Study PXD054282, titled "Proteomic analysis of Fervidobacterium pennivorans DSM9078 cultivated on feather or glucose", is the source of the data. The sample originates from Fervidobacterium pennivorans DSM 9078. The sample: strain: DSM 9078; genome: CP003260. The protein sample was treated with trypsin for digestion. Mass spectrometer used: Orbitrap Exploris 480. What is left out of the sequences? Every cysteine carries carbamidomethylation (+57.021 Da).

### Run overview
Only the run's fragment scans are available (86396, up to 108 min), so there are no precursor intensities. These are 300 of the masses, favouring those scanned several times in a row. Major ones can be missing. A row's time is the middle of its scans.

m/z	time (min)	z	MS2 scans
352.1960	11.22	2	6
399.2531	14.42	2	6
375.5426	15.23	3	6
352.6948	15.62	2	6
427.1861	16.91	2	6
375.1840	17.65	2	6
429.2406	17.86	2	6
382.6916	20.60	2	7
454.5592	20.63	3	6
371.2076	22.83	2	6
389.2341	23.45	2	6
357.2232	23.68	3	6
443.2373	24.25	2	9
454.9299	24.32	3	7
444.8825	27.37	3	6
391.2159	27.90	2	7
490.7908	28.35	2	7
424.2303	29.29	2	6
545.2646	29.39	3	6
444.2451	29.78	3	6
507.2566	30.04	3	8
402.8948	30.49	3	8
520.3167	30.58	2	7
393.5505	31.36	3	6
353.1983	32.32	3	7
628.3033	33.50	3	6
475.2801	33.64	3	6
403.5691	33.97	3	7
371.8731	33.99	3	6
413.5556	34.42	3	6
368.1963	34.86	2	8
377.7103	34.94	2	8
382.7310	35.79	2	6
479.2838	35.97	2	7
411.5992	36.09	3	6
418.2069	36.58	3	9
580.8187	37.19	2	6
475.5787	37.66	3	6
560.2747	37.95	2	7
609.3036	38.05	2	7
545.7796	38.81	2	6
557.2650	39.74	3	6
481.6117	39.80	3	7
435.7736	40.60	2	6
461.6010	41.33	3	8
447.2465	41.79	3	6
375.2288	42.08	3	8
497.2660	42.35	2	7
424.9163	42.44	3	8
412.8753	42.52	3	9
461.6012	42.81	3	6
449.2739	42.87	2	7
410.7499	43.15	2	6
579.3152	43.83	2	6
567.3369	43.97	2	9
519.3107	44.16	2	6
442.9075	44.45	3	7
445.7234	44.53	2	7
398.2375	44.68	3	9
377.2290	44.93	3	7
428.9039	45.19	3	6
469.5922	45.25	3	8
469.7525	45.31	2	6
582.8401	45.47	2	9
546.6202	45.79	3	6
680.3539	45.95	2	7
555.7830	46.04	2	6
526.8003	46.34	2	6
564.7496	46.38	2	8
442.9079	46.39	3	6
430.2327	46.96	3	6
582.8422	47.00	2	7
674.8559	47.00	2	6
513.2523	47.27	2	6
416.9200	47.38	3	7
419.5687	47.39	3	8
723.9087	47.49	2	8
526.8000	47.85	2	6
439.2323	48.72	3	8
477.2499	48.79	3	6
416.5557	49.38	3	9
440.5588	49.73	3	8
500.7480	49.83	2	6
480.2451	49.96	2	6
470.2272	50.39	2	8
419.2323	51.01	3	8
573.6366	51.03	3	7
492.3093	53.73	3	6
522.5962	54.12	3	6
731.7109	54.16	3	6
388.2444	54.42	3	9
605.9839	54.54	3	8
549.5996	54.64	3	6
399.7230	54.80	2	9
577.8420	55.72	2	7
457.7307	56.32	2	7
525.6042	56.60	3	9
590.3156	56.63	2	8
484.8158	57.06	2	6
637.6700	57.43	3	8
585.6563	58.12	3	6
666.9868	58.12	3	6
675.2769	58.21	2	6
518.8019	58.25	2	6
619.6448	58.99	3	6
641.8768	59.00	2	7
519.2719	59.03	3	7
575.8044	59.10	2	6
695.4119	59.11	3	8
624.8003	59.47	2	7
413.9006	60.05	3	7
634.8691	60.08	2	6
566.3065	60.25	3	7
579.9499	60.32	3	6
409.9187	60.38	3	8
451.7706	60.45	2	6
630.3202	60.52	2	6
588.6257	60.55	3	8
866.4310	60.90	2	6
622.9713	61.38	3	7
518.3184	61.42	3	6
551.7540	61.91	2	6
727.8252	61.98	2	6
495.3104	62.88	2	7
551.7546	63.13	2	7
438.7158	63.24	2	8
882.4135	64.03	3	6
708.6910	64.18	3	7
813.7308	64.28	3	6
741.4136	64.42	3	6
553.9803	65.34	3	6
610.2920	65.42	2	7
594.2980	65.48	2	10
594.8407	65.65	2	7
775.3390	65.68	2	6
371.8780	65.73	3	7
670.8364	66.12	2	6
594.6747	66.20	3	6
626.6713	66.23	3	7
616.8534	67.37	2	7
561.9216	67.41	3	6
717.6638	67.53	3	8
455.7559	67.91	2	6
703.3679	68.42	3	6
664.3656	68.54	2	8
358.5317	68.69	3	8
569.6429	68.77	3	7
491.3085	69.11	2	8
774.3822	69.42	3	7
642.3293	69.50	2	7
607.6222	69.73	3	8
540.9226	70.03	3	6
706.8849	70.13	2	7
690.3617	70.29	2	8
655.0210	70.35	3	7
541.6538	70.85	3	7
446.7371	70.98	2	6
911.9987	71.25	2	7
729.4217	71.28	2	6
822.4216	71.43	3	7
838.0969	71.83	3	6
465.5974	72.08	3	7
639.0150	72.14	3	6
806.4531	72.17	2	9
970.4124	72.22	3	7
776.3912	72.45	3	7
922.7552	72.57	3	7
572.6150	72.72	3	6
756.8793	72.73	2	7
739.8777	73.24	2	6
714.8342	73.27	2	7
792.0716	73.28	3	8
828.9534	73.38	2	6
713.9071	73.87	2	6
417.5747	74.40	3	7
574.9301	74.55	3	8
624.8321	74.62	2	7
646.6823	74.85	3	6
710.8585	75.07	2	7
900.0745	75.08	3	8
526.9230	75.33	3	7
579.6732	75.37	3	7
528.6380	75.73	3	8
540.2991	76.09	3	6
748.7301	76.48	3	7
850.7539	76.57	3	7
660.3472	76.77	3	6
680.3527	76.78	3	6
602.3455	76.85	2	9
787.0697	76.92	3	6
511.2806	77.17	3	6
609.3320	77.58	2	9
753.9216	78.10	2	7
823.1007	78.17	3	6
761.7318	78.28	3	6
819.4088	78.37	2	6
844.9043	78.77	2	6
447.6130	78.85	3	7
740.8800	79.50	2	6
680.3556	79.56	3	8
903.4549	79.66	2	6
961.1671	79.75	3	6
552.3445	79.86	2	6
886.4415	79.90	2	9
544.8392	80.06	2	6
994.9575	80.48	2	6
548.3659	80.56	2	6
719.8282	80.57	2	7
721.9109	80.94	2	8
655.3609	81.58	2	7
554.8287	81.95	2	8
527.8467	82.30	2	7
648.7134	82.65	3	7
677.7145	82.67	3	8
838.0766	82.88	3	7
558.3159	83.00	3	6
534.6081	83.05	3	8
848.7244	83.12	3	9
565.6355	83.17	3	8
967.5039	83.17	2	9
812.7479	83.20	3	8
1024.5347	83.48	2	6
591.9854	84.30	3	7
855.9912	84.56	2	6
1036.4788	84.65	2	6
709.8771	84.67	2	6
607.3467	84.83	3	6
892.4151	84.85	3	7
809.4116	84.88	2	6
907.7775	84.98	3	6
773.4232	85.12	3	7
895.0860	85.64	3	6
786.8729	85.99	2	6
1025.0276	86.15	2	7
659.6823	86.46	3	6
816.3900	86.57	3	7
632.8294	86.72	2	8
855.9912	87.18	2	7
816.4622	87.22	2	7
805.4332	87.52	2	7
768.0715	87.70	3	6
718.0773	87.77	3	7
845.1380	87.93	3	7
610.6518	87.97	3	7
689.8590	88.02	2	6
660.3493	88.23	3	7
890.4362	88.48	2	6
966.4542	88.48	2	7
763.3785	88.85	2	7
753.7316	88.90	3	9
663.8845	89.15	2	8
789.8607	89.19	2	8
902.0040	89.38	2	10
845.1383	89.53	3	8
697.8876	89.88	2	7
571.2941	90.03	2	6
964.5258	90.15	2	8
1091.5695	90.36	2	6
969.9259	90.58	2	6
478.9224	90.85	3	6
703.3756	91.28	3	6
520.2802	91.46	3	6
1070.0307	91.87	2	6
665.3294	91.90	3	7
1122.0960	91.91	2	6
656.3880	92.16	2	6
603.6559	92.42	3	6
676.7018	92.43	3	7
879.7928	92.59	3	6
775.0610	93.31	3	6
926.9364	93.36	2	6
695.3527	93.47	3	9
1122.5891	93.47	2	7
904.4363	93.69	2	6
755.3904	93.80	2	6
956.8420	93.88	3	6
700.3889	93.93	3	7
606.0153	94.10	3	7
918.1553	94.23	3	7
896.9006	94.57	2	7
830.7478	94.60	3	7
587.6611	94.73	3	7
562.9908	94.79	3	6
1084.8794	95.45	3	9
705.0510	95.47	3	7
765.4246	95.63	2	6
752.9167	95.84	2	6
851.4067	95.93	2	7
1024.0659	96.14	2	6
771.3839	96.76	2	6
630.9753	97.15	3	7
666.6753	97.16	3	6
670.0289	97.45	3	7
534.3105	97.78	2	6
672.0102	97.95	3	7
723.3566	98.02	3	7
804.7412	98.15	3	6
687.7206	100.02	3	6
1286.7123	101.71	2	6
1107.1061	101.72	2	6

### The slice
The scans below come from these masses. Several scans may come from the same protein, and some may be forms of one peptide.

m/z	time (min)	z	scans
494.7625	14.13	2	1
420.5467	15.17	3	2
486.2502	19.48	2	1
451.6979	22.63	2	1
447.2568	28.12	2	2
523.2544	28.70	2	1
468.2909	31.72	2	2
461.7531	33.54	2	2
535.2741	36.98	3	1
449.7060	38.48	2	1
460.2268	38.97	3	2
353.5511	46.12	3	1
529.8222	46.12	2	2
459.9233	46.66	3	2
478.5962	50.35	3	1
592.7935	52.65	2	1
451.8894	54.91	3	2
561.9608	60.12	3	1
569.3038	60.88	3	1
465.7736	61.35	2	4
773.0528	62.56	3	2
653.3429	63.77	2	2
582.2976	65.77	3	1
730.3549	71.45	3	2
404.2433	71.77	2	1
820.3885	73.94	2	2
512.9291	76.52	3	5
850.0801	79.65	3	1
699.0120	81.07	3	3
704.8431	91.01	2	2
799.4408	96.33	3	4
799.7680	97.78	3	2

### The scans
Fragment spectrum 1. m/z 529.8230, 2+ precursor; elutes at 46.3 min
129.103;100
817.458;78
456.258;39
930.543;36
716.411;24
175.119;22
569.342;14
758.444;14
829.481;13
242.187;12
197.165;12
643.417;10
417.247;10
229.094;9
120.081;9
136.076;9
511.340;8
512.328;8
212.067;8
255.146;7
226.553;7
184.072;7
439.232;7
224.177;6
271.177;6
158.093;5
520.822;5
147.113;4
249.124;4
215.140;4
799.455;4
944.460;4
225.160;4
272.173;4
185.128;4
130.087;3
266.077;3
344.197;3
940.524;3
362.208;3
Peptide: KLTFLPSPR (firm)
Protein: pullulanase (Ferpe_1793, H9UEA3)
Fragment matches: 817.458 (y7); 456.258 (y4); 930.543 (y8); 716.411 (y6); 175.119 (y1); 569.342 (y5); 242.187 (b2); 120.081 (immonium F); 255.146 (y2-NH3); 439.232 (y4-NH3); 224.177 (b2-H2O); 158.093 (y1-NH3); 520.822 (precursor-H2O^2+); 249.124 (internal-TF); 215.140 (internal-LT); 799.455 (y7-H2O); 225.160 (b2-NH3); 272.173 (y2); 344.197 (internal-LTF-H2O); 362.208 (internal-LTF)
Another precursor seems to contribute: NNADLILER, 2+, precursor 529.28. Ions: 229.094 (b2); 417.247 (y3); 643.417 (y5); 758.444 (y6); 829.481 (y7)

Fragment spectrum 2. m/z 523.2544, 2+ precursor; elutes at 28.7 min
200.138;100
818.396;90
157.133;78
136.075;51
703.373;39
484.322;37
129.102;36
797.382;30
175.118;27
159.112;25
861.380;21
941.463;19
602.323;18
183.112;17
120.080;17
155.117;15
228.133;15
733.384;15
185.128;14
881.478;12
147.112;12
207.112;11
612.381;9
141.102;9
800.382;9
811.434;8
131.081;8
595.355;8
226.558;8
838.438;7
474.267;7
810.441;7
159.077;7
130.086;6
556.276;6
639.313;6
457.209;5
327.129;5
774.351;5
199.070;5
Peptide: AISAM(ox)VM(ox)YK (firm)
Protein: pullulanase (Ferpe_1793, H9UEA3)
Fragment matches: 157.133 (a2); 136.075 (immonium Y); 129.102 (y1-H2O); 797.382 (y7-CH4SO); 861.380 (y7); 185.128 (b2); 147.112 (y1); 130.086 (y1-NH3); 556.276 (y4); 639.313 (y5-CH4SO); 457.209 (y3); 774.351 (y6)
Another precursor seems to contribute: NIDTGAGLER, 2+, precursor 523.27. Ions: 175.118 (y1); 228.133 (b2); 474.267 (y4); 602.323 (y6); 703.373 (y7); 818.396 (y8)

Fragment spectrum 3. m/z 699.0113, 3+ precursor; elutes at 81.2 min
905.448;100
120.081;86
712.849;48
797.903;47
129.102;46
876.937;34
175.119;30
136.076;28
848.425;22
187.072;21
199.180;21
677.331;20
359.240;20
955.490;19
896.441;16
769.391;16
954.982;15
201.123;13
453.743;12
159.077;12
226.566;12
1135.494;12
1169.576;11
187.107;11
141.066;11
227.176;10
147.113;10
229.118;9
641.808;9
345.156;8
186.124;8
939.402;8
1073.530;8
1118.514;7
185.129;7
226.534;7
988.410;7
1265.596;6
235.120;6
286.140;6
Peptide: ADVGGTGIAAFNDEFRDALR (firm)
Protein: pullulanase (Ferpe_1793, H9UEA3)
Fragment matches: 905.448 (y17^2+); 120.081 (immonium F); 712.849 (y12^2+); 797.903 (y14^2+); 876.937 (y16^2+); 175.119 (y1); 848.425 (y15^2+); 187.072 (b2); 677.331 (y11^2+); 359.240 (y3); 955.490 (y18^2+ 13C); 896.441 (y17-H2O^2+); 769.391 (y13^2+); 954.982 (y18^2+); 453.743 (y7^2+); 159.077 (a2); 641.808 (y10^2+); 1118.514 (y9-NH3); 185.129 (internal-IA); 1265.596 (y10-NH3); 286.140 (b3)

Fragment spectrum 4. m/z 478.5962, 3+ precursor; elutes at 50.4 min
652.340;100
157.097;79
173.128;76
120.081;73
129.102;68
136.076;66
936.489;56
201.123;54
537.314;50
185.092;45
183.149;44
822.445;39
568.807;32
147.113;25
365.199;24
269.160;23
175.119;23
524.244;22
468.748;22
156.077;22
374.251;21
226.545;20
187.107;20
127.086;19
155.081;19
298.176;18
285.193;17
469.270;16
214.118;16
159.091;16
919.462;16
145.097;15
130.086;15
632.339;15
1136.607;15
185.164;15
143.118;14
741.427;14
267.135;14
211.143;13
Peptide: SPISINGLDYARK (firm)
Protein: pullulanase (Ferpe_1793, H9UEA3)
Fragment matches: 652.340 (y5); 157.097 (a2); 173.128 (internal-IS-CO); 129.102 (y1-H2O); 136.076 (immonium Y); 936.489 (y8); 201.123 (internal-IS); 537.314 (y4); 185.092 (b2); 183.149 (internal-PI-CO); 822.445 (y7); 568.807 (y10^2+); 147.113 (y1); 269.160 (y4^2+); 468.748 (y8^2+); 374.251 (y3); 298.176 (b3); 919.462 (y8-NH3); 130.086 (y1-NH3); 1136.607 (y10); 211.143 (internal-PI)

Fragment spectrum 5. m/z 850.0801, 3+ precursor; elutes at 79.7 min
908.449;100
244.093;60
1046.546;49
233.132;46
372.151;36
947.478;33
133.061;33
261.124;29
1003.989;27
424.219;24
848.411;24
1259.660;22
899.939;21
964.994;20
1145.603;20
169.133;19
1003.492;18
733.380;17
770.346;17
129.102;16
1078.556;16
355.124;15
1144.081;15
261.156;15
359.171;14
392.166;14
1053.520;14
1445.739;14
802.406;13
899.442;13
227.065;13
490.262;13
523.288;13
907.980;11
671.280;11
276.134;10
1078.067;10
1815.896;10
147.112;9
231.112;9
Peptide: DQQFTLPDGTWNVVVDKDNAGTK (firm)
Protein: pullulanase (Ferpe_1793, H9UEA3)
Fragment matches: 908.449 (y17^2+); 244.093 (b2); 1046.546 (y10); 372.151 (b3); 947.478 (y9); 848.411 (y8); 1259.660 (y12); 899.939 (y17-NH3^2+); 964.994 (y18^2+); 733.380 (y7); 129.102 (y1-H2O); 355.124 (b3-NH3); 1144.081 (y21-H2O^2+); 1445.739 (y13); 802.406 (y15^2+); 899.442 (y17-H2O^2+); 227.065 (b2-NH3); 490.262 (y5); 671.280 (internal-PDGTWN); 276.134 (internal-QF); 1815.896 (y17); 147.112 (y1)
Another precursor seems to contribute: M(ox)LMNNLDPEVARDPANLIVYGGK, 3+, precursor 849.43. Ions: 261.156 (y3); 392.166 (b3); 424.219 (y4); 523.288 (y5)

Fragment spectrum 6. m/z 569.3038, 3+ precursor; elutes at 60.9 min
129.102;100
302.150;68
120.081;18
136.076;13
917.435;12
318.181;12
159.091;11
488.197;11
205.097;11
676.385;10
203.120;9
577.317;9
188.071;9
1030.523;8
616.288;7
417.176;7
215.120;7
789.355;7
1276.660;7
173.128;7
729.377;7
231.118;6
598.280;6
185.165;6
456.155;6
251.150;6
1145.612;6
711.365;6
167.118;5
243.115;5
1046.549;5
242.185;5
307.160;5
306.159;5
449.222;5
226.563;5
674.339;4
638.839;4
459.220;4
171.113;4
Peptide: MVAFVLKDEKDPWK (good)
Protein: pullulanase (Ferpe_1793, H9UEA3)
Fragment matches: 129.102 (y1-H2O); 302.150 (b3); 120.081 (immonium F); 917.435 (y7); 318.181 (internal-VAF); 159.091 (immonium W); 488.197 (internal-DEKD); 203.120 (a2); 1276.660 (b11); 231.118 (b2); 449.222 (b4); 638.839 (b11^2+); 459.220 (y7^2+)

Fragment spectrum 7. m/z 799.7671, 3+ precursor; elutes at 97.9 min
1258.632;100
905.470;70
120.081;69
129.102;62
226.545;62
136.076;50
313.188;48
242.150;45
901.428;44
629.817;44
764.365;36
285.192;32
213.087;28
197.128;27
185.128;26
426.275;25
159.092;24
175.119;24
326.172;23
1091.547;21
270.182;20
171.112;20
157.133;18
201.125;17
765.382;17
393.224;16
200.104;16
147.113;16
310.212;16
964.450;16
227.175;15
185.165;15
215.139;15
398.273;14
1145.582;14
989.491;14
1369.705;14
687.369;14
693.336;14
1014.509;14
Peptide: LAGAILLTSQ(deam)GIPFLHAGQDFAR (good)
Protein: pullulanase (Ferpe_1793, H9UEA3)
Fragment matches: 1258.632 (y11); 120.081 (immonium F); 313.188 (b4); 242.150 (b3); 901.428 (y8); 629.817 (y11^2+); 764.365 (y7); 285.192 (a4); 197.128 (internal-LT-H2O); 185.128 (b2); 426.275 (b5); 175.119 (y1); 171.112 (internal-GI); 157.133 (a2); 393.224 (y3); 200.104 (internal-AGA); 227.175 (internal-IL); 215.139 (internal-LT); 398.273 (a5); 693.336 (y6); 1014.509 (y9)

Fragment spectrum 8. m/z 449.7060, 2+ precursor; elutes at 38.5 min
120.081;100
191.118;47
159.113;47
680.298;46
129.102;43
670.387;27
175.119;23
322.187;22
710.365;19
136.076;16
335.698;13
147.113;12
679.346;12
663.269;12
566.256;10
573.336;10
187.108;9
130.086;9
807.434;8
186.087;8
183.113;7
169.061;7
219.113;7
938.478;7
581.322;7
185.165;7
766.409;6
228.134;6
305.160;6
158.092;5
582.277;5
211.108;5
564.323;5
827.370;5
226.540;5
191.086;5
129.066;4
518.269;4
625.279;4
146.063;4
Peptide: AFNDEFR (firm)
Protein: pullulanase (Ferpe_1793, H9UEA3)
Fragment matches: 120.081 (immonium F); 191.118 (a2); 680.298 (y5); 175.119 (y1); 322.187 (y2); 663.269 (y5-NH3); 566.256 (y4); 219.113 (b2); 305.160 (a3); 158.092 (y1-NH3); 827.370 (y6)

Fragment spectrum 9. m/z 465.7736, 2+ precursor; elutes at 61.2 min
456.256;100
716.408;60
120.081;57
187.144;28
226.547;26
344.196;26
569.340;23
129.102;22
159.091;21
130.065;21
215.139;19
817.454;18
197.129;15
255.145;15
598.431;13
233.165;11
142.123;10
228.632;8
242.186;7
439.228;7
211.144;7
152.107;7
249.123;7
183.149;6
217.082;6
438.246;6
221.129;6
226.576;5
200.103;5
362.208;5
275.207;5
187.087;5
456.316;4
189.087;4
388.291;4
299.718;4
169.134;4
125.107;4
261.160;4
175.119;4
Compared with scan 1, this peptide measures about 128.10 Da lighter. Recurring here: that scan's y1, y4, y5, y6 and y7.
Peptide: LTFLPSPR (firm)
Protein: pullulanase (Ferpe_1793, H9UEA3)
Fragment matches: 456.256 (y4); 716.408 (y6); 120.081 (immonium F); 187.144 (a2); 344.196 (b3-H2O); 569.340 (y5); 215.139 (b2); 817.454 (y7); 197.129 (b2-H2O); 255.145 (y2-NH3); 233.165 (internal-FL-CO); 228.632 (y4^2+); 439.228 (y4-NH3); 211.144 (internal-LP); 249.123 (internal-TF); 183.149 (internal-LP-CO); 438.246 (y4-H2O); 221.129 (internal-TF-CO); 362.208 (b3); 261.160 (internal-FL); 175.119 (y1)

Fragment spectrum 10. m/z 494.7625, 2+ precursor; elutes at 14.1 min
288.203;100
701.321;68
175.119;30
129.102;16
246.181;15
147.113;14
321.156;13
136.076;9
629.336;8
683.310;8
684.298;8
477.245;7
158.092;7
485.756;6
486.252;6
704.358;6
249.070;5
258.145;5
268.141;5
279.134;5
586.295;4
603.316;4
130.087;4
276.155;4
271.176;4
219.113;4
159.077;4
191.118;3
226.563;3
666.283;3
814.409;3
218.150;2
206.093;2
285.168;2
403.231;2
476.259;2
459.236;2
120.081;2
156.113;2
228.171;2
Peptide: QRTAEDIR (firm)
Protein: pullulanase (Ferpe_1793, H9UEA3)
Fragment matches: 288.203 (y2); 701.321 (b6); 175.119 (y1); 683.310 (b6-H2O); 684.298 (b6-NH3); 158.092 (y1-NH3); 485.756 (precursor-H2O^2+); 486.252 (precursor-NH3^2+); 704.358 (y6); 268.141 (b2-NH3); 586.295 (b5); 603.316 (y5); 271.176 (y2-NH3); 814.409 (b7); 285.168 (b2); 403.231 (y3)

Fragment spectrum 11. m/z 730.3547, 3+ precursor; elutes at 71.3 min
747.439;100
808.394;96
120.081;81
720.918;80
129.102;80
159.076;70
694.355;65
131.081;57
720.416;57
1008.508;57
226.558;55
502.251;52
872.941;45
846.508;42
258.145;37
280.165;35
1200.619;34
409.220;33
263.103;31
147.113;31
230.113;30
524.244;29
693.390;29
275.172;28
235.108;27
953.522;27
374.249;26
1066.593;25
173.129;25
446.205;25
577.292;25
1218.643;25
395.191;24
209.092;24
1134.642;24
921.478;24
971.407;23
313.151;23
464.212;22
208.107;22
Peptide: FDENSYKSPISINGLDYAR (good)
Protein: pullulanase (Ferpe_1793, H9UEA3)
Fragment matches: 808.394 (y7); 120.081 (immonium F); 694.355 (y6); 1008.508 (y9); 1200.619 (y11-H2O); 409.220 (y3); 263.103 (b2); 524.244 (y4); 235.108 (a2); 1218.643 (y11); 921.478 (y8); 971.407 (b8)

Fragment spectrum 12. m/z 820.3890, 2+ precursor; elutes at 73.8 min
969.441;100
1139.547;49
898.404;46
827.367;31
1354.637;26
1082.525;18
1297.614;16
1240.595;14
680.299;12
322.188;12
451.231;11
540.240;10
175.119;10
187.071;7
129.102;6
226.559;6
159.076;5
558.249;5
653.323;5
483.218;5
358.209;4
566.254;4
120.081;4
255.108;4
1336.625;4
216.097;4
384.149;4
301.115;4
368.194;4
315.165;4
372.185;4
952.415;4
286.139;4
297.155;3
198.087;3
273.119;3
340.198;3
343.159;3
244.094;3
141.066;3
Against scan 3, the neutral mass is about 455.25 Da lighter. The peaks in common include that scan's b2, b3 and y1.
Peptide: ADVGGTGIAAFNDEFR (firm)
Protein: pullulanase (Ferpe_1793, H9UEA3)
Fragment matches: 969.441 (y8); 1139.547 (y10); 898.404 (y7); 827.367 (y6); 1354.637 (y13); 1082.525 (y9); 1297.614 (y12); 1240.595 (y11); 680.299 (y5); 322.188 (y2); 451.231 (y3); 540.240 (b7-H2O); 175.119 (y1); 187.071 (b2); 159.076 (a2); 558.249 (b7); 653.323 (b8-H2O); 483.218 (b6-H2O); 566.254 (y4); 120.081 (immonium F); 1336.625 (y13-H2O); 216.097 (internal-GGT); 315.165 (a4); 952.415 (y8-NH3); 286.139 (b3); 198.087 (internal-GGT-H2O); 273.119 (internal-GGTG); 343.159 (b4)

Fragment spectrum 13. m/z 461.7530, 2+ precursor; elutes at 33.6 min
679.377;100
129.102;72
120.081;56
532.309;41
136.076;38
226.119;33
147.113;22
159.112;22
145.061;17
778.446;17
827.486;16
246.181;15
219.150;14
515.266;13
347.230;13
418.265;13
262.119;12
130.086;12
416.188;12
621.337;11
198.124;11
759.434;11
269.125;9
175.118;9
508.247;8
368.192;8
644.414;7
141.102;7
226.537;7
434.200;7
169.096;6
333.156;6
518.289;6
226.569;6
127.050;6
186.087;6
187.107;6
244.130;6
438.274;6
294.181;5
Peptide: GSVFNATVK (firm)
Protein: pullulanase (Ferpe_1793, H9UEA3)
Fragment matches: 679.377 (y6); 129.102 (y1-H2O); 120.081 (immonium F); 532.309 (y5); 226.119 (b3-H2O); 147.113 (y1); 159.112 (internal-SV-CO); 145.061 (b2); 778.446 (y7); 246.181 (y2); 347.230 (y3); 418.265 (y4); 262.119 (internal-FN); 130.086 (y1-NH3); 434.200 (internal-FNAT); 169.096 (internal-SV-H2O); 333.156 (internal-FNA); 127.050 (b2-H2O); 186.087 (internal-NA); 187.107 (internal-SV); 244.130 (b3)

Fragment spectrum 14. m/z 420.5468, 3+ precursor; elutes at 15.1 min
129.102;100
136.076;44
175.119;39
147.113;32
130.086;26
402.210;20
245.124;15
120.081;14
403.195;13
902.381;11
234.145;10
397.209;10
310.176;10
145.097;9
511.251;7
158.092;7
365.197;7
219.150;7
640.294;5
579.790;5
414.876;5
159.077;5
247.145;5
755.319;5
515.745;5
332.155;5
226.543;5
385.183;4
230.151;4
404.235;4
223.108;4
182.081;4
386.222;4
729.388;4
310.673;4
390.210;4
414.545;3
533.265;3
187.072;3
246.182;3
Peptide: TKKFDENSYK (firm)
Protein: pullulanase (Ferpe_1793, H9UEA3)
Fragment matches: 129.102 (y1-H2O); 136.076 (immonium Y); 147.113 (y1); 130.086 (y1-NH3); 120.081 (immonium F); 902.381 (y7); 397.209 (y3); 310.176 (y2); 511.251 (y4); 640.294 (y5); 579.790 (y9^2+); 414.876 (precursor-NH3^3+); 755.319 (y6); 515.745 (y8^2+); 230.151 (b2); 310.673 (b5^2+); 414.545 (precursor-H2O^3+)

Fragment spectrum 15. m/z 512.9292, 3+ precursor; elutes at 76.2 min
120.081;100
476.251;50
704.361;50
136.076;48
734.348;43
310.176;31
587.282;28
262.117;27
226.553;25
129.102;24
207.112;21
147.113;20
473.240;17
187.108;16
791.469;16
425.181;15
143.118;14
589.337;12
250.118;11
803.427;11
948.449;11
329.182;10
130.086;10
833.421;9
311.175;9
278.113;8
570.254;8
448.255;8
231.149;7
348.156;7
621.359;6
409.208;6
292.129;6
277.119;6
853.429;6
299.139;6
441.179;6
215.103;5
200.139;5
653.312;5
Peptide: KAEFIDVFNYYK (firm)
Protein: pullulanase (Ferpe_1793, H9UEA3)
Fragment matches: 120.081 (immonium F); 476.251 (b4); 704.361 (b6); 136.076 (immonium Y); 734.348 (y5); 310.176 (y2); 587.282 (y4); 262.117 (internal-FN); 129.102 (y1-H2O); 147.113 (y1); 473.240 (y3); 187.108 (internal-DV-CO); 425.181 (internal-FNY); 589.337 (b5); 250.118 (internal-NY-CO); 803.427 (b7); 948.449 (y7); 329.182 (b3); 130.086 (y1-NH3); 833.421 (y6); 311.175 (b3-H2O); 278.113 (internal-NY); 570.254 (y4-NH3); 448.255 (a4); 348.156 (internal-AEF); 277.119 (internal-EF); 441.179 (internal-NYY); 215.103 (internal-DV); 200.139 (b2)

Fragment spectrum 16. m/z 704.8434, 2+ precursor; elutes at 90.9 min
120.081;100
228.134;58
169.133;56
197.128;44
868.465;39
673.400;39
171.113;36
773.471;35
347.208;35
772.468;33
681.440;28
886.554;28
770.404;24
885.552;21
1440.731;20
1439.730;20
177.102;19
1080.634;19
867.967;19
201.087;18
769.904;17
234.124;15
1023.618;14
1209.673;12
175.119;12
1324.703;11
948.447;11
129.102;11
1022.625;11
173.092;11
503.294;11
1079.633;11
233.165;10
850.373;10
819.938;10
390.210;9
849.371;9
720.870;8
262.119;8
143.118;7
Peptide: AEFIDVFNYYK (tentative)
Protein: pullulanase (Ferpe_1793, H9UEA3), if the peptide is right
Fragment matches: 120.081 (immonium F); 201.087 (b2); 948.447 (y7); 129.102 (y1-H2O); 173.092 (a2)
Another precursor seems to contribute: IGGFPVVDDEGHLVGLLTNR, 3+, precursor 703.38. Ions: 171.113 (b2); 175.119 (y1); 228.134 (b3); 390.210 (y3); 503.294 (y4); 673.400 (y6); 772.468 (y7); 885.552 (y8); 1079.633 (y10)

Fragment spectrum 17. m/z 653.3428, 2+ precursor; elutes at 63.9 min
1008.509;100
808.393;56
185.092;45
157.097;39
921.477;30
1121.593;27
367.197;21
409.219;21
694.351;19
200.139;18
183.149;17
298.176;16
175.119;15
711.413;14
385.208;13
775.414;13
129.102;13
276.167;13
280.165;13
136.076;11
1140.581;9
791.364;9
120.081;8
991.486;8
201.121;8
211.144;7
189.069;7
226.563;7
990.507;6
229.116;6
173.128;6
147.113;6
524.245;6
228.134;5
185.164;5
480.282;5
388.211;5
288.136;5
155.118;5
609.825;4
Compared with scan 4, the neutral mass is about 128.10 Da lighter. The peaks in common include that scan's b2 and b3. Shifted by that mass: scan 4's y4 to 409.219 (y3 here), y5 to 524.245 (y4 here), y7 to 694.351 (y6 here), y8 to 808.393 (y7 here), y10 to 1008.509 (y9 here).
Peptide: SPISINGLDYAR (firm)
Protein: pullulanase (Ferpe_1793, H9UEA3)
Fragment matches: 1008.509 (y9); 808.393 (y7); 185.092 (b2); 157.097 (a2); 921.477 (y8); 1121.593 (y10); 367.197 (b4-H2O); 409.219 (y3); 694.351 (y6); 200.139 (internal-IN-CO); 183.149 (internal-PI-CO); 298.176 (b3); 175.119 (y1); 385.208 (b4); 280.165 (b3-H2O); 136.076 (immonium Y); 791.364 (y7-NH3); 991.486 (y9-NH3); 201.121 (internal-IS); 211.144 (internal-PI); 990.507 (y9-H2O); 173.128 (internal-IS-CO); 524.245 (y4); 228.134 (internal-IN); 480.282 (b5-H2O); 609.825 (y11^2+)

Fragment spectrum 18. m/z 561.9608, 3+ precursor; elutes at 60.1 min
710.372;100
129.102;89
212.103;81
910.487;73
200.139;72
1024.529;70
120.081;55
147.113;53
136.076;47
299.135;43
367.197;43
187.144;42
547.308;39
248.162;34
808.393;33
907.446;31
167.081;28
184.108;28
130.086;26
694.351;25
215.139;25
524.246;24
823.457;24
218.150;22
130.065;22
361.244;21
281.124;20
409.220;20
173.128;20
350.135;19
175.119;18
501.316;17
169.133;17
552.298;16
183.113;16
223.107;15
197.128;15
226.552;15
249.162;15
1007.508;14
Against scan 17, the neutral mass is about 378.19 Da heavier. Shared peaks include scan 17's y1, y3, y4, y6 and y7.
Peptide: SYKSPISINGLDYAR (good)
Protein: pullulanase (Ferpe_1793, H9UEA3)
Fragment matches: 136.076 (immonium Y); 808.393 (y7); 694.351 (y6); 524.246 (y4); 409.220 (y3); 175.119 (y1); 552.298 (y10-H2O^2+); 223.107 (a2)

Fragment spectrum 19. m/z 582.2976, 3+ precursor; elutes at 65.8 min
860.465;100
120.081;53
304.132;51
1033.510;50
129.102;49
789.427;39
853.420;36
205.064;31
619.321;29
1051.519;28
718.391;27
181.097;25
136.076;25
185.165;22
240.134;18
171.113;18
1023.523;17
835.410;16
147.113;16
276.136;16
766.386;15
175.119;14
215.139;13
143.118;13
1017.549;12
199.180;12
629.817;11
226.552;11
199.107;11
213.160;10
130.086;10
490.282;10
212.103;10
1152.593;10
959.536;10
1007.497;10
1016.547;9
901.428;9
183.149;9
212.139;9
Peptide: TSQGIPFLHAGQDFAR (tentative); or KVDENSSKFGYTIEK (speculative)
The fragments do not clearly separate these candidates.
Protein: pullulanase (Ferpe_1793, H9UEA3), if the peptide is right
Fragment matches for the leading candidate: 120.081 (immonium F); 619.321 (b12^2+); 175.119 (y1); 629.817 (y11^2+); 901.428 (y8)

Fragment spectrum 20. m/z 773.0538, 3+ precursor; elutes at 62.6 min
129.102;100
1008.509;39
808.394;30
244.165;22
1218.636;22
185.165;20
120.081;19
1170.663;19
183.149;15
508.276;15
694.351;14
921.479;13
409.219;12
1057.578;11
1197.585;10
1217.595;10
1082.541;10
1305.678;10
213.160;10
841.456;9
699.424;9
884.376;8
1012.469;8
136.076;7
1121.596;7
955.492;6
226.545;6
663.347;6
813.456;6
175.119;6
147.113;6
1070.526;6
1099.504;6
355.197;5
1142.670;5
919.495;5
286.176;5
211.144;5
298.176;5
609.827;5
Relative to scan 11, this peptide measures about 128.10 Da heavier. The peaks in common include that scan's y3, y6, y7, y8, y9 and y11. Shifted by that mass: scan 11's b8 to 1099.504 (b9 here).
Peptide: KFDENSYKSPISINGLDYAR (firm)
Protein: pullulanase (Ferpe_1793, H9UEA3)
Fragment matches: 1008.509 (y9); 808.394 (y7); 1218.636 (y11); 120.081 (immonium F); 694.351 (y6); 921.479 (y8); 409.219 (y3); 1305.678 (y12); 884.376 (b7); 1012.469 (b8); 136.076 (immonium Y); 1121.596 (y10); 175.119 (y1); 1099.504 (b9); 298.176 (internal-SPI); 609.827 (y11^2+)
Another precursor seems to contribute: IVEM(ox)GDVNEVFDNPVHPYTK, 3+, precursor 773.70. Ions: 147.113 (y1); 213.160 (b2); 508.276 (y4); 841.456 (y7); 955.492 (y8); 1070.526 (y9); 1217.595 (y10)

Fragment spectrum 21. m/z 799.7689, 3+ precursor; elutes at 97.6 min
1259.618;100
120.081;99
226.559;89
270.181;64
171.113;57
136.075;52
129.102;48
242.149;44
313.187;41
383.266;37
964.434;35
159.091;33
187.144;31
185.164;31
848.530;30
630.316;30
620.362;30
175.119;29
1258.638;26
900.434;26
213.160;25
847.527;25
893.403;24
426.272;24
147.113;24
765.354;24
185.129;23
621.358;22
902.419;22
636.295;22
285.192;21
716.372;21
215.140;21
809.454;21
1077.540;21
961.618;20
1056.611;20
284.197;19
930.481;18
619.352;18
Same precursor as scan 7 and at about the same time. A modification may sit on another residue here, which would move the fragments between the two sites. Recurring here: that scan's b2, b3, b4, b5 and y1.
Peptide: LAGAILLTSQGIPFLHAGQ(deam)DFAR (fair)
Protein: pullulanase (Ferpe_1793, H9UEA3), if the peptide is right
Fragment matches: 1259.618 (y11); 120.081 (immonium F); 242.149 (b3); 313.187 (b4); 630.316 (y11^2+); 175.119 (y1); 426.272 (b5); 765.354 (y7); 185.129 (b2); 902.419 (y8); 285.192 (a4)

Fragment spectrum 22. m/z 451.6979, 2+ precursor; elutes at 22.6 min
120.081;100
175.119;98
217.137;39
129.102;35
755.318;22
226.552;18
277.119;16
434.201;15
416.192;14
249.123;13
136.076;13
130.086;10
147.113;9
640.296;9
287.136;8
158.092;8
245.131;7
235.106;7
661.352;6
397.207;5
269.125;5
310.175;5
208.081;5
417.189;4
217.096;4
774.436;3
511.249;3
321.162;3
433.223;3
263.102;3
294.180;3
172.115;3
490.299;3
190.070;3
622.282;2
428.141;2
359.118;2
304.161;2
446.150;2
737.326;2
Relative to scan 14, this peptide measures about 357.24 Da lighter. Recurring here: that scan's y1, y2, y3, y4, y5 and y6.
Peptide: FDENSYK (firm)
Protein: pullulanase (Ferpe_1793, H9UEA3)
Fragment matches: 120.081 (immonium F); 129.102 (y1-H2O); 755.318 (y6); 136.076 (immonium Y); 130.086 (y1-NH3); 147.113 (y1); 640.296 (y5); 235.106 (a2); 397.207 (y3); 310.175 (y2); 511.249 (y4); 263.102 (b2); 622.282 (y5-H2O); 359.118 (internal-DEN); 446.150 (internal-DENS)

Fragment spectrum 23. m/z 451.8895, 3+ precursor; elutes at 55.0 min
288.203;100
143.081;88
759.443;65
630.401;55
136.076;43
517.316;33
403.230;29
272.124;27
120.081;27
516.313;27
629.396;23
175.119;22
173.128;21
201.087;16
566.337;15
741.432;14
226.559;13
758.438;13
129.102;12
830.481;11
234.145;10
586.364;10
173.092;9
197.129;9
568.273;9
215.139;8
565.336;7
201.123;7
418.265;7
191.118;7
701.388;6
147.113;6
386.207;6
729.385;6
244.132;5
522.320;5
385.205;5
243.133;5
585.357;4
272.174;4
Peptide: AFNDEFRDALR (tentative)
Protein: pullulanase (Ferpe_1793, H9UEA3), if the peptide is right
Fragment matches: 288.203 (y2); 120.081 (immonium F); 175.119 (y1); 568.273 (y9^2+); 191.118 (a2)

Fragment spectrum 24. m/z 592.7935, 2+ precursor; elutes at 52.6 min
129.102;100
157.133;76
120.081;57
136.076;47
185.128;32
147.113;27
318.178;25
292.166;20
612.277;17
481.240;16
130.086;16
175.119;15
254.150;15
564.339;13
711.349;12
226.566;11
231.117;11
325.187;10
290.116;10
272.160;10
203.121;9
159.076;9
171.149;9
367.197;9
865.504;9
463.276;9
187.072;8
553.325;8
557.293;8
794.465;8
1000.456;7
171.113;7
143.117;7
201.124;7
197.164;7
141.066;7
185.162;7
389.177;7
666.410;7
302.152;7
Peptide: AISAMVMYKGN (firm)
Protein: pullulanase (Ferpe_1793, H9UEA3)
Fragment matches: 157.133 (a2); 136.076 (immonium Y); 185.128 (b2); 318.178 (y3); 612.277 (y5); 481.240 (y4); 254.150 (b3-H2O); 711.349 (y6); 325.187 (b4-H2O); 290.116 (internal-SAM); 272.160 (b3); 1000.456 (y9); 302.152 (internal-AMV)

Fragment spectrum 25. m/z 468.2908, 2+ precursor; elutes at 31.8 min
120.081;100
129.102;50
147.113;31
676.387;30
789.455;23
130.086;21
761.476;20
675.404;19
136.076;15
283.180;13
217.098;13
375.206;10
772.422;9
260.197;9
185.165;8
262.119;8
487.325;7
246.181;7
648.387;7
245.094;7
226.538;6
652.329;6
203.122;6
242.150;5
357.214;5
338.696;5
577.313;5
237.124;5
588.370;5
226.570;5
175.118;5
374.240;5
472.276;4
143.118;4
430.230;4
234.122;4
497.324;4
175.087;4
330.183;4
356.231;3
Peptide: unknown

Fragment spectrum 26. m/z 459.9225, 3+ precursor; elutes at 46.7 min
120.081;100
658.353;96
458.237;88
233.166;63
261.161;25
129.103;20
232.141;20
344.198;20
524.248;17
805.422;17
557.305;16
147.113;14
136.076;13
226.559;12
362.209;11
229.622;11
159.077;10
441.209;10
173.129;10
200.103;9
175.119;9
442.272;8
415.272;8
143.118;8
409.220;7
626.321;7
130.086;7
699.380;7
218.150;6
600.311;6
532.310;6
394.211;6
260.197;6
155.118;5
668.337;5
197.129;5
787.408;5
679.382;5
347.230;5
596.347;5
Compared with scan 13, the neutral mass is about 455.25 Da heavier. Recurring here: that scan's y1, y3, y5 and y6. Moved by the same mass: scan 13's b2 to 600.311 (b6 here), b3 to 699.380 (b7 here).
Peptide: DALRGSVFNATVK (firm)
Protein: pullulanase (Ferpe_1793, H9UEA3)
Fragment matches: 120.081 (immonium F); 129.103 (y1-H2O); 147.113 (y1); 159.077 (a2); 130.086 (y1-NH3); 699.380 (b7); 600.311 (b6); 532.310 (y5); 679.382 (y6); 347.230 (y3); 596.347 (y11^2+)

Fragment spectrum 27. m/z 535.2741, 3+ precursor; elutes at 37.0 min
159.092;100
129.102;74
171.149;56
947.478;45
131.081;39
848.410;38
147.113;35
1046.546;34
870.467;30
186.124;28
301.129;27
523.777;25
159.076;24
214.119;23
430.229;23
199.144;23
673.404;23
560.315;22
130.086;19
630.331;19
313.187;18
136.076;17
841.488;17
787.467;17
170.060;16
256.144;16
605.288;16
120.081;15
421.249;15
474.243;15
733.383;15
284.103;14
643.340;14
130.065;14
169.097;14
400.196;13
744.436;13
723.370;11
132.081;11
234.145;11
Compared with scan 5, the neutral mass is about 944.42 Da lighter. Recurring here: scan 5's y1, y7, y8, y9 and y10.
Peptide: GTWNVVVDKDNAGTK (firm)
Protein: pullulanase (Ferpe_1793, H9UEA3)
Fragment matches: 159.092 (immonium W); 129.102 (y1-H2O); 171.149 (internal-VV-CO); 947.478 (y9); 131.081 (a2); 848.410 (y8); 147.113 (y1); 1046.546 (y10); 186.124 (internal-NV-CO); 301.129 (internal-WN); 523.777 (y10^2+); 159.076 (b2); 214.119 (internal-NV); 199.144 (internal-VV); 130.086 (y1-NH3); 630.331 (y12^2+); 313.187 (internal-NVV); 605.288 (y6); 474.243 (y9^2+); 733.383 (y7); 400.196 (internal-WNV); 723.370 (y13^2+)

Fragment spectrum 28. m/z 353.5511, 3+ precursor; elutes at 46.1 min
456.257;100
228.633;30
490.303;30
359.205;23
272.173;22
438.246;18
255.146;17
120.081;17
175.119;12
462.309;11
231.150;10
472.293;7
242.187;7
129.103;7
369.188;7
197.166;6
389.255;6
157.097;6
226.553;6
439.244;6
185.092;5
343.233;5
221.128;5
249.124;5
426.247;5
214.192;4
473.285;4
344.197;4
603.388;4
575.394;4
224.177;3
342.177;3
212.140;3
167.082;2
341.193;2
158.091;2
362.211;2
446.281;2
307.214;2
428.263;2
The same neutral mass as scan 1, in a different charge state and at about the same time. Shared peaks include that scan's b2, y1, y2 and y4.
Peptide: KLTFLPSPR (firm)
Protein: pullulanase (Ferpe_1793, H9UEA3)
Fragment matches: 456.257 (y4); 228.633 (y4^2+); 490.303 (b4); 359.205 (y3); 272.173 (y2); 438.246 (y4-H2O); 255.146 (y2-NH3); 120.081 (immonium F); 175.119 (y1); 462.309 (a4); 472.293 (b4-H2O); 242.187 (b2); 157.097 (internal-PS-CO); 185.092 (internal-PS); 343.233 (b3); 221.128 (internal-TF-CO); 249.124 (internal-TF); 214.192 (a2); 344.197 (internal-LTF-H2O); 603.388 (b5); 575.394 (a5); 224.177 (b2-H2O); 342.177 (y3-NH3); 167.082 (internal-PS-H2O); 341.193 (y3-H2O); 158.091 (y1-NH3); 362.211 (internal-LTF)

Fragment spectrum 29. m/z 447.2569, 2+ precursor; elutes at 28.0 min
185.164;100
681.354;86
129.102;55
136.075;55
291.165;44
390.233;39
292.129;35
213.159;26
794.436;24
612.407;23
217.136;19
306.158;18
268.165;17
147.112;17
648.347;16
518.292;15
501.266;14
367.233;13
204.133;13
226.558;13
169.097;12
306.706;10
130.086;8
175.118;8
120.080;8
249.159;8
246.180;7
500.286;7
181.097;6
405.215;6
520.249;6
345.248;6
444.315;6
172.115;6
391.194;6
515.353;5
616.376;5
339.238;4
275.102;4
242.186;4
Peptide: VLYQVSGK (firm)
Protein: pullulanase (Ferpe_1793, H9UEA3)
Fragment matches: 185.164 (a2); 681.354 (y6); 129.102 (y1-H2O); 136.075 (immonium Y); 291.165 (y3); 390.233 (y4); 292.129 (internal-YQ); 213.159 (b2); 794.436 (y7); 147.112 (y1); 518.292 (y5); 501.266 (y5-NH3); 204.133 (y2); 130.086 (y1-NH3); 391.194 (internal-YQV)
Another precursor seems to contribute: LKVNSGQPAVVVK, 3+, precursor 446.94. Ions: 242.186 (b2); 246.180 (y2); 345.248 (y3); 444.315 (y4); 515.353 (y5); 612.407 (y6)

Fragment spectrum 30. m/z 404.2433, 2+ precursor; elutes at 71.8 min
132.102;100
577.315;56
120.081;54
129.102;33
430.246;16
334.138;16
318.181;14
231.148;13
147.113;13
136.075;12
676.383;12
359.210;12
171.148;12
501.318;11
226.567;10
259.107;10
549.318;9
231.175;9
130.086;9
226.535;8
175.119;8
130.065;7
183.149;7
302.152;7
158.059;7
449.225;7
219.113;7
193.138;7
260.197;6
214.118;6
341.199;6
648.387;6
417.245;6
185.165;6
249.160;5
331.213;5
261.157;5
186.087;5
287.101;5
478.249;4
Peptide: MVAFVLK (tentative)
Protein: pullulanase (Ferpe_1793, H9UEA3), if the peptide is right
Fragment matches: 120.081 (immonium F); 129.102 (y1-H2O); 147.113 (y1); 130.086 (y1-NH3); 302.152 (b3); 449.225 (b4); 260.197 (y2)

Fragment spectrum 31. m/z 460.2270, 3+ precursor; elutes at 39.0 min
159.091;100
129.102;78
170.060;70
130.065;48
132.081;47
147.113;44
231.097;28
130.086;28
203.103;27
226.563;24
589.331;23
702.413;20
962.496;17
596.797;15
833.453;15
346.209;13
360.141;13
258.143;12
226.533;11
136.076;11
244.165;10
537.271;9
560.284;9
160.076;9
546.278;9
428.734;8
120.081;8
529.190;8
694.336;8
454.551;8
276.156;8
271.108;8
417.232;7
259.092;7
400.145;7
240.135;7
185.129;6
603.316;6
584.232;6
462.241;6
Peptide: WTEEMLKDAQK (firm)
Protein: pullulanase (Ferpe_1793, H9UEA3)
Fragment matches: 159.091 (immonium W); 129.102 (y1-H2O); 147.113 (y1); 231.097 (internal-TE); 130.086 (y1-NH3); 203.103 (internal-TE-CO); 589.331 (y5); 702.413 (y6); 962.496 (y8); 596.797 (y10^2+); 833.453 (y7); 346.209 (y3); 360.141 (internal-TEE); 258.143 (y2-NH3); 537.271 (y9-H2O^2+); 546.278 (y9^2+); 454.551 (precursor-NH3^3+); 417.232 (y7^2+); 259.092 (internal-EE)

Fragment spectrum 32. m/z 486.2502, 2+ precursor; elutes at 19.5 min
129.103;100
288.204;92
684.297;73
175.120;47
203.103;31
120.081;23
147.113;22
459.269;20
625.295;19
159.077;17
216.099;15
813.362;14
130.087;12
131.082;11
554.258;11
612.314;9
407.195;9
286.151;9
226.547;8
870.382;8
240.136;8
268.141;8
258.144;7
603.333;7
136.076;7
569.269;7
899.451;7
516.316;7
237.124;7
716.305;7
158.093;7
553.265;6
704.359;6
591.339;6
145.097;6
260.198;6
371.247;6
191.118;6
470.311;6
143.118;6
Relative to scan 10, the neutral mass is about 17.02 Da lighter. Recurring here: scan 10's y1, y2 and y6. Shifted by that mass: scan 10's b2 to 268.141, b5 to 569.269, b6 to 684.297.
Peptide: (pyro)-QRTAEDIR (firm)
Protein: pullulanase (Ferpe_1793, H9UEA3)
Fragment matches: 288.204 (y2); 684.297 (b6); 175.120 (y1); 268.141 (b2); 569.269 (b5); 158.093 (y1-NH3); 704.359 (y6)

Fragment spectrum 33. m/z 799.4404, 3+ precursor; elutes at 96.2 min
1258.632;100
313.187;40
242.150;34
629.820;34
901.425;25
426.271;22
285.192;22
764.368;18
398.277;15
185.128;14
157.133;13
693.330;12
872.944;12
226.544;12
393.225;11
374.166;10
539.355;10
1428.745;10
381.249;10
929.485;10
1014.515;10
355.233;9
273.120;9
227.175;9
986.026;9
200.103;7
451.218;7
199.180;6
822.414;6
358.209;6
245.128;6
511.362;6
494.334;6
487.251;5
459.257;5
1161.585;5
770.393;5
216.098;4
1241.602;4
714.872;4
Compared with scan 7, the neutral mass is about 0.98 Da lighter. Recurring here: that scan's b5, y3, y6, y7, y8, y9, y11 and y11^2+.
Peptide: LAGAILLTSQGIPFLHAGQDFAR (firm)
Protein: pullulanase (Ferpe_1793, H9UEA3)
Fragment matches: 1258.632 (y11); 313.187 (b4); 242.150 (b3); 629.820 (y11^2+); 901.425 (y8); 426.271 (b5); 285.192 (a4); 764.368 (y7); 398.277 (a5); 185.128 (b2); 157.133 (a2); 693.330 (y6); 872.944 (y16^2+); 393.225 (y3); 374.166 (internal-TSQG); 539.355 (b6); 1428.745 (y13); 929.485 (y17^2+); 1014.515 (y9); 355.233 (internal-GAIL); 273.120 (internal-SQG); 227.175 (internal-IL); 986.026 (y18^2+); 200.103 (internal-AGA); 451.218 (y8^2+); 199.180 (internal-IL-CO); 822.414 (y15^2+); 245.128 (internal-PF); 511.362 (a6); 1161.585 (y10); 770.393 (y14-NH3^2+); 216.098 (internal-SQ); 1241.602 (y11-NH3); 714.872 (y13^2+)

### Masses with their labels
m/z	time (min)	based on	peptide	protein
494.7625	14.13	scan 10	QRTAEDIR	pullulanase (H9UEA3)
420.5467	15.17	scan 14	TKKFDENSYK	pullulanase (H9UEA3)
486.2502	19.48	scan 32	(pyro)-QRTAEDIR	pullulanase (H9UEA3)
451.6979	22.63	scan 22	FDENSYK	pullulanase (H9UEA3)
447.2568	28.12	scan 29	VLYQVSGK	pullulanase (H9UEA3)
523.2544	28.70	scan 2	AISAM(ox)VM(ox)YK	pullulanase (H9UEA3)
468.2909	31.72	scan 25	unassigned	-
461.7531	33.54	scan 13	GSVFNATVK	pullulanase (H9UEA3)
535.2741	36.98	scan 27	GTWNVVVDKDNAGTK	pullulanase (H9UEA3)
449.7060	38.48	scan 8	AFNDEFR	pullulanase (H9UEA3)
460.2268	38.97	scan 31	WTEEMLKDAQK	pullulanase (H9UEA3)
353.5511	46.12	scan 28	KLTFLPSPR	pullulanase (H9UEA3)
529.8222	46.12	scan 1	KLTFLPSPR	pullulanase (H9UEA3)
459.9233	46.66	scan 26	DALRGSVFNATVK	pullulanase (H9UEA3)
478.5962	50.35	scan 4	SPISINGLDYARK	pullulanase (H9UEA3)
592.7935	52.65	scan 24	AISAMVMYKGN	pullulanase (H9UEA3)
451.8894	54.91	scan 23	AFNDEFRDALR (only a guess)	pullulanase (H9UEA3), if the peptide is right
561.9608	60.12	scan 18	SYKSPISINGLDYAR	pullulanase (H9UEA3)
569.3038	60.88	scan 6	MVAFVLKDEKDPWK	pullulanase (H9UEA3)
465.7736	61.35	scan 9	LTFLPSPR	pullulanase (H9UEA3)
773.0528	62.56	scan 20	KFDENSYKSPISINGLDYAR	pullulanase (H9UEA3)
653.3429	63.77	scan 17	SPISINGLDYAR	pullulanase (H9UEA3)
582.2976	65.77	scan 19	TSQGIPFLHAGQDFAR (only a guess)	pullulanase (H9UEA3), if the peptide is right
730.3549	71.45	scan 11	FDENSYKSPISINGLDYAR	pullulanase (H9UEA3)
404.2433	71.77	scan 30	MVAFVLK (uncertain)	pullulanase (H9UEA3), if the peptide is right
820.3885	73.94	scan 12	ADVGGTGIAAFNDEFR	pullulanase (H9UEA3)
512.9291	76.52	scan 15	KAEFIDVFNYYK	pullulanase (H9UEA3)
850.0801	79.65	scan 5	DQQFTLPDGTWNVVVDKDNAGTK	pullulanase (H9UEA3)
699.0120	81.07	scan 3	ADVGGTGIAAFNDEFRDALR	pullulanase (H9UEA3)
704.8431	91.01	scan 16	AEFIDVFNYYK (uncertain)	pullulanase (H9UEA3), if the peptide is right
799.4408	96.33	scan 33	LAGAILLTSQGIPFLHAGQDFAR	pullulanase (H9UEA3)
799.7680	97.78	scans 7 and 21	LAGAILLTSQ(deam)GIPFLHAGQDFAR	pullulanase (H9UEA3)

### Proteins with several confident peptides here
- Scans 1, 2, 3, 4, 5, 6, 7, 8, 9, 10, 11, 12, 13, 14, 15, 17, 18, 20, 22, 24, 26, 27, 28, 29, 31, 32 and 33: 24 peptides of pullulanase (Ferpe_1793, H9UEA3). These scans cover residues 586-614, 679-746, 760-767, 769-777, 779-792, 804-834 and 839-849 of its 849 residues. Scans 16, 19, 21, 23 and 30 may belong here too.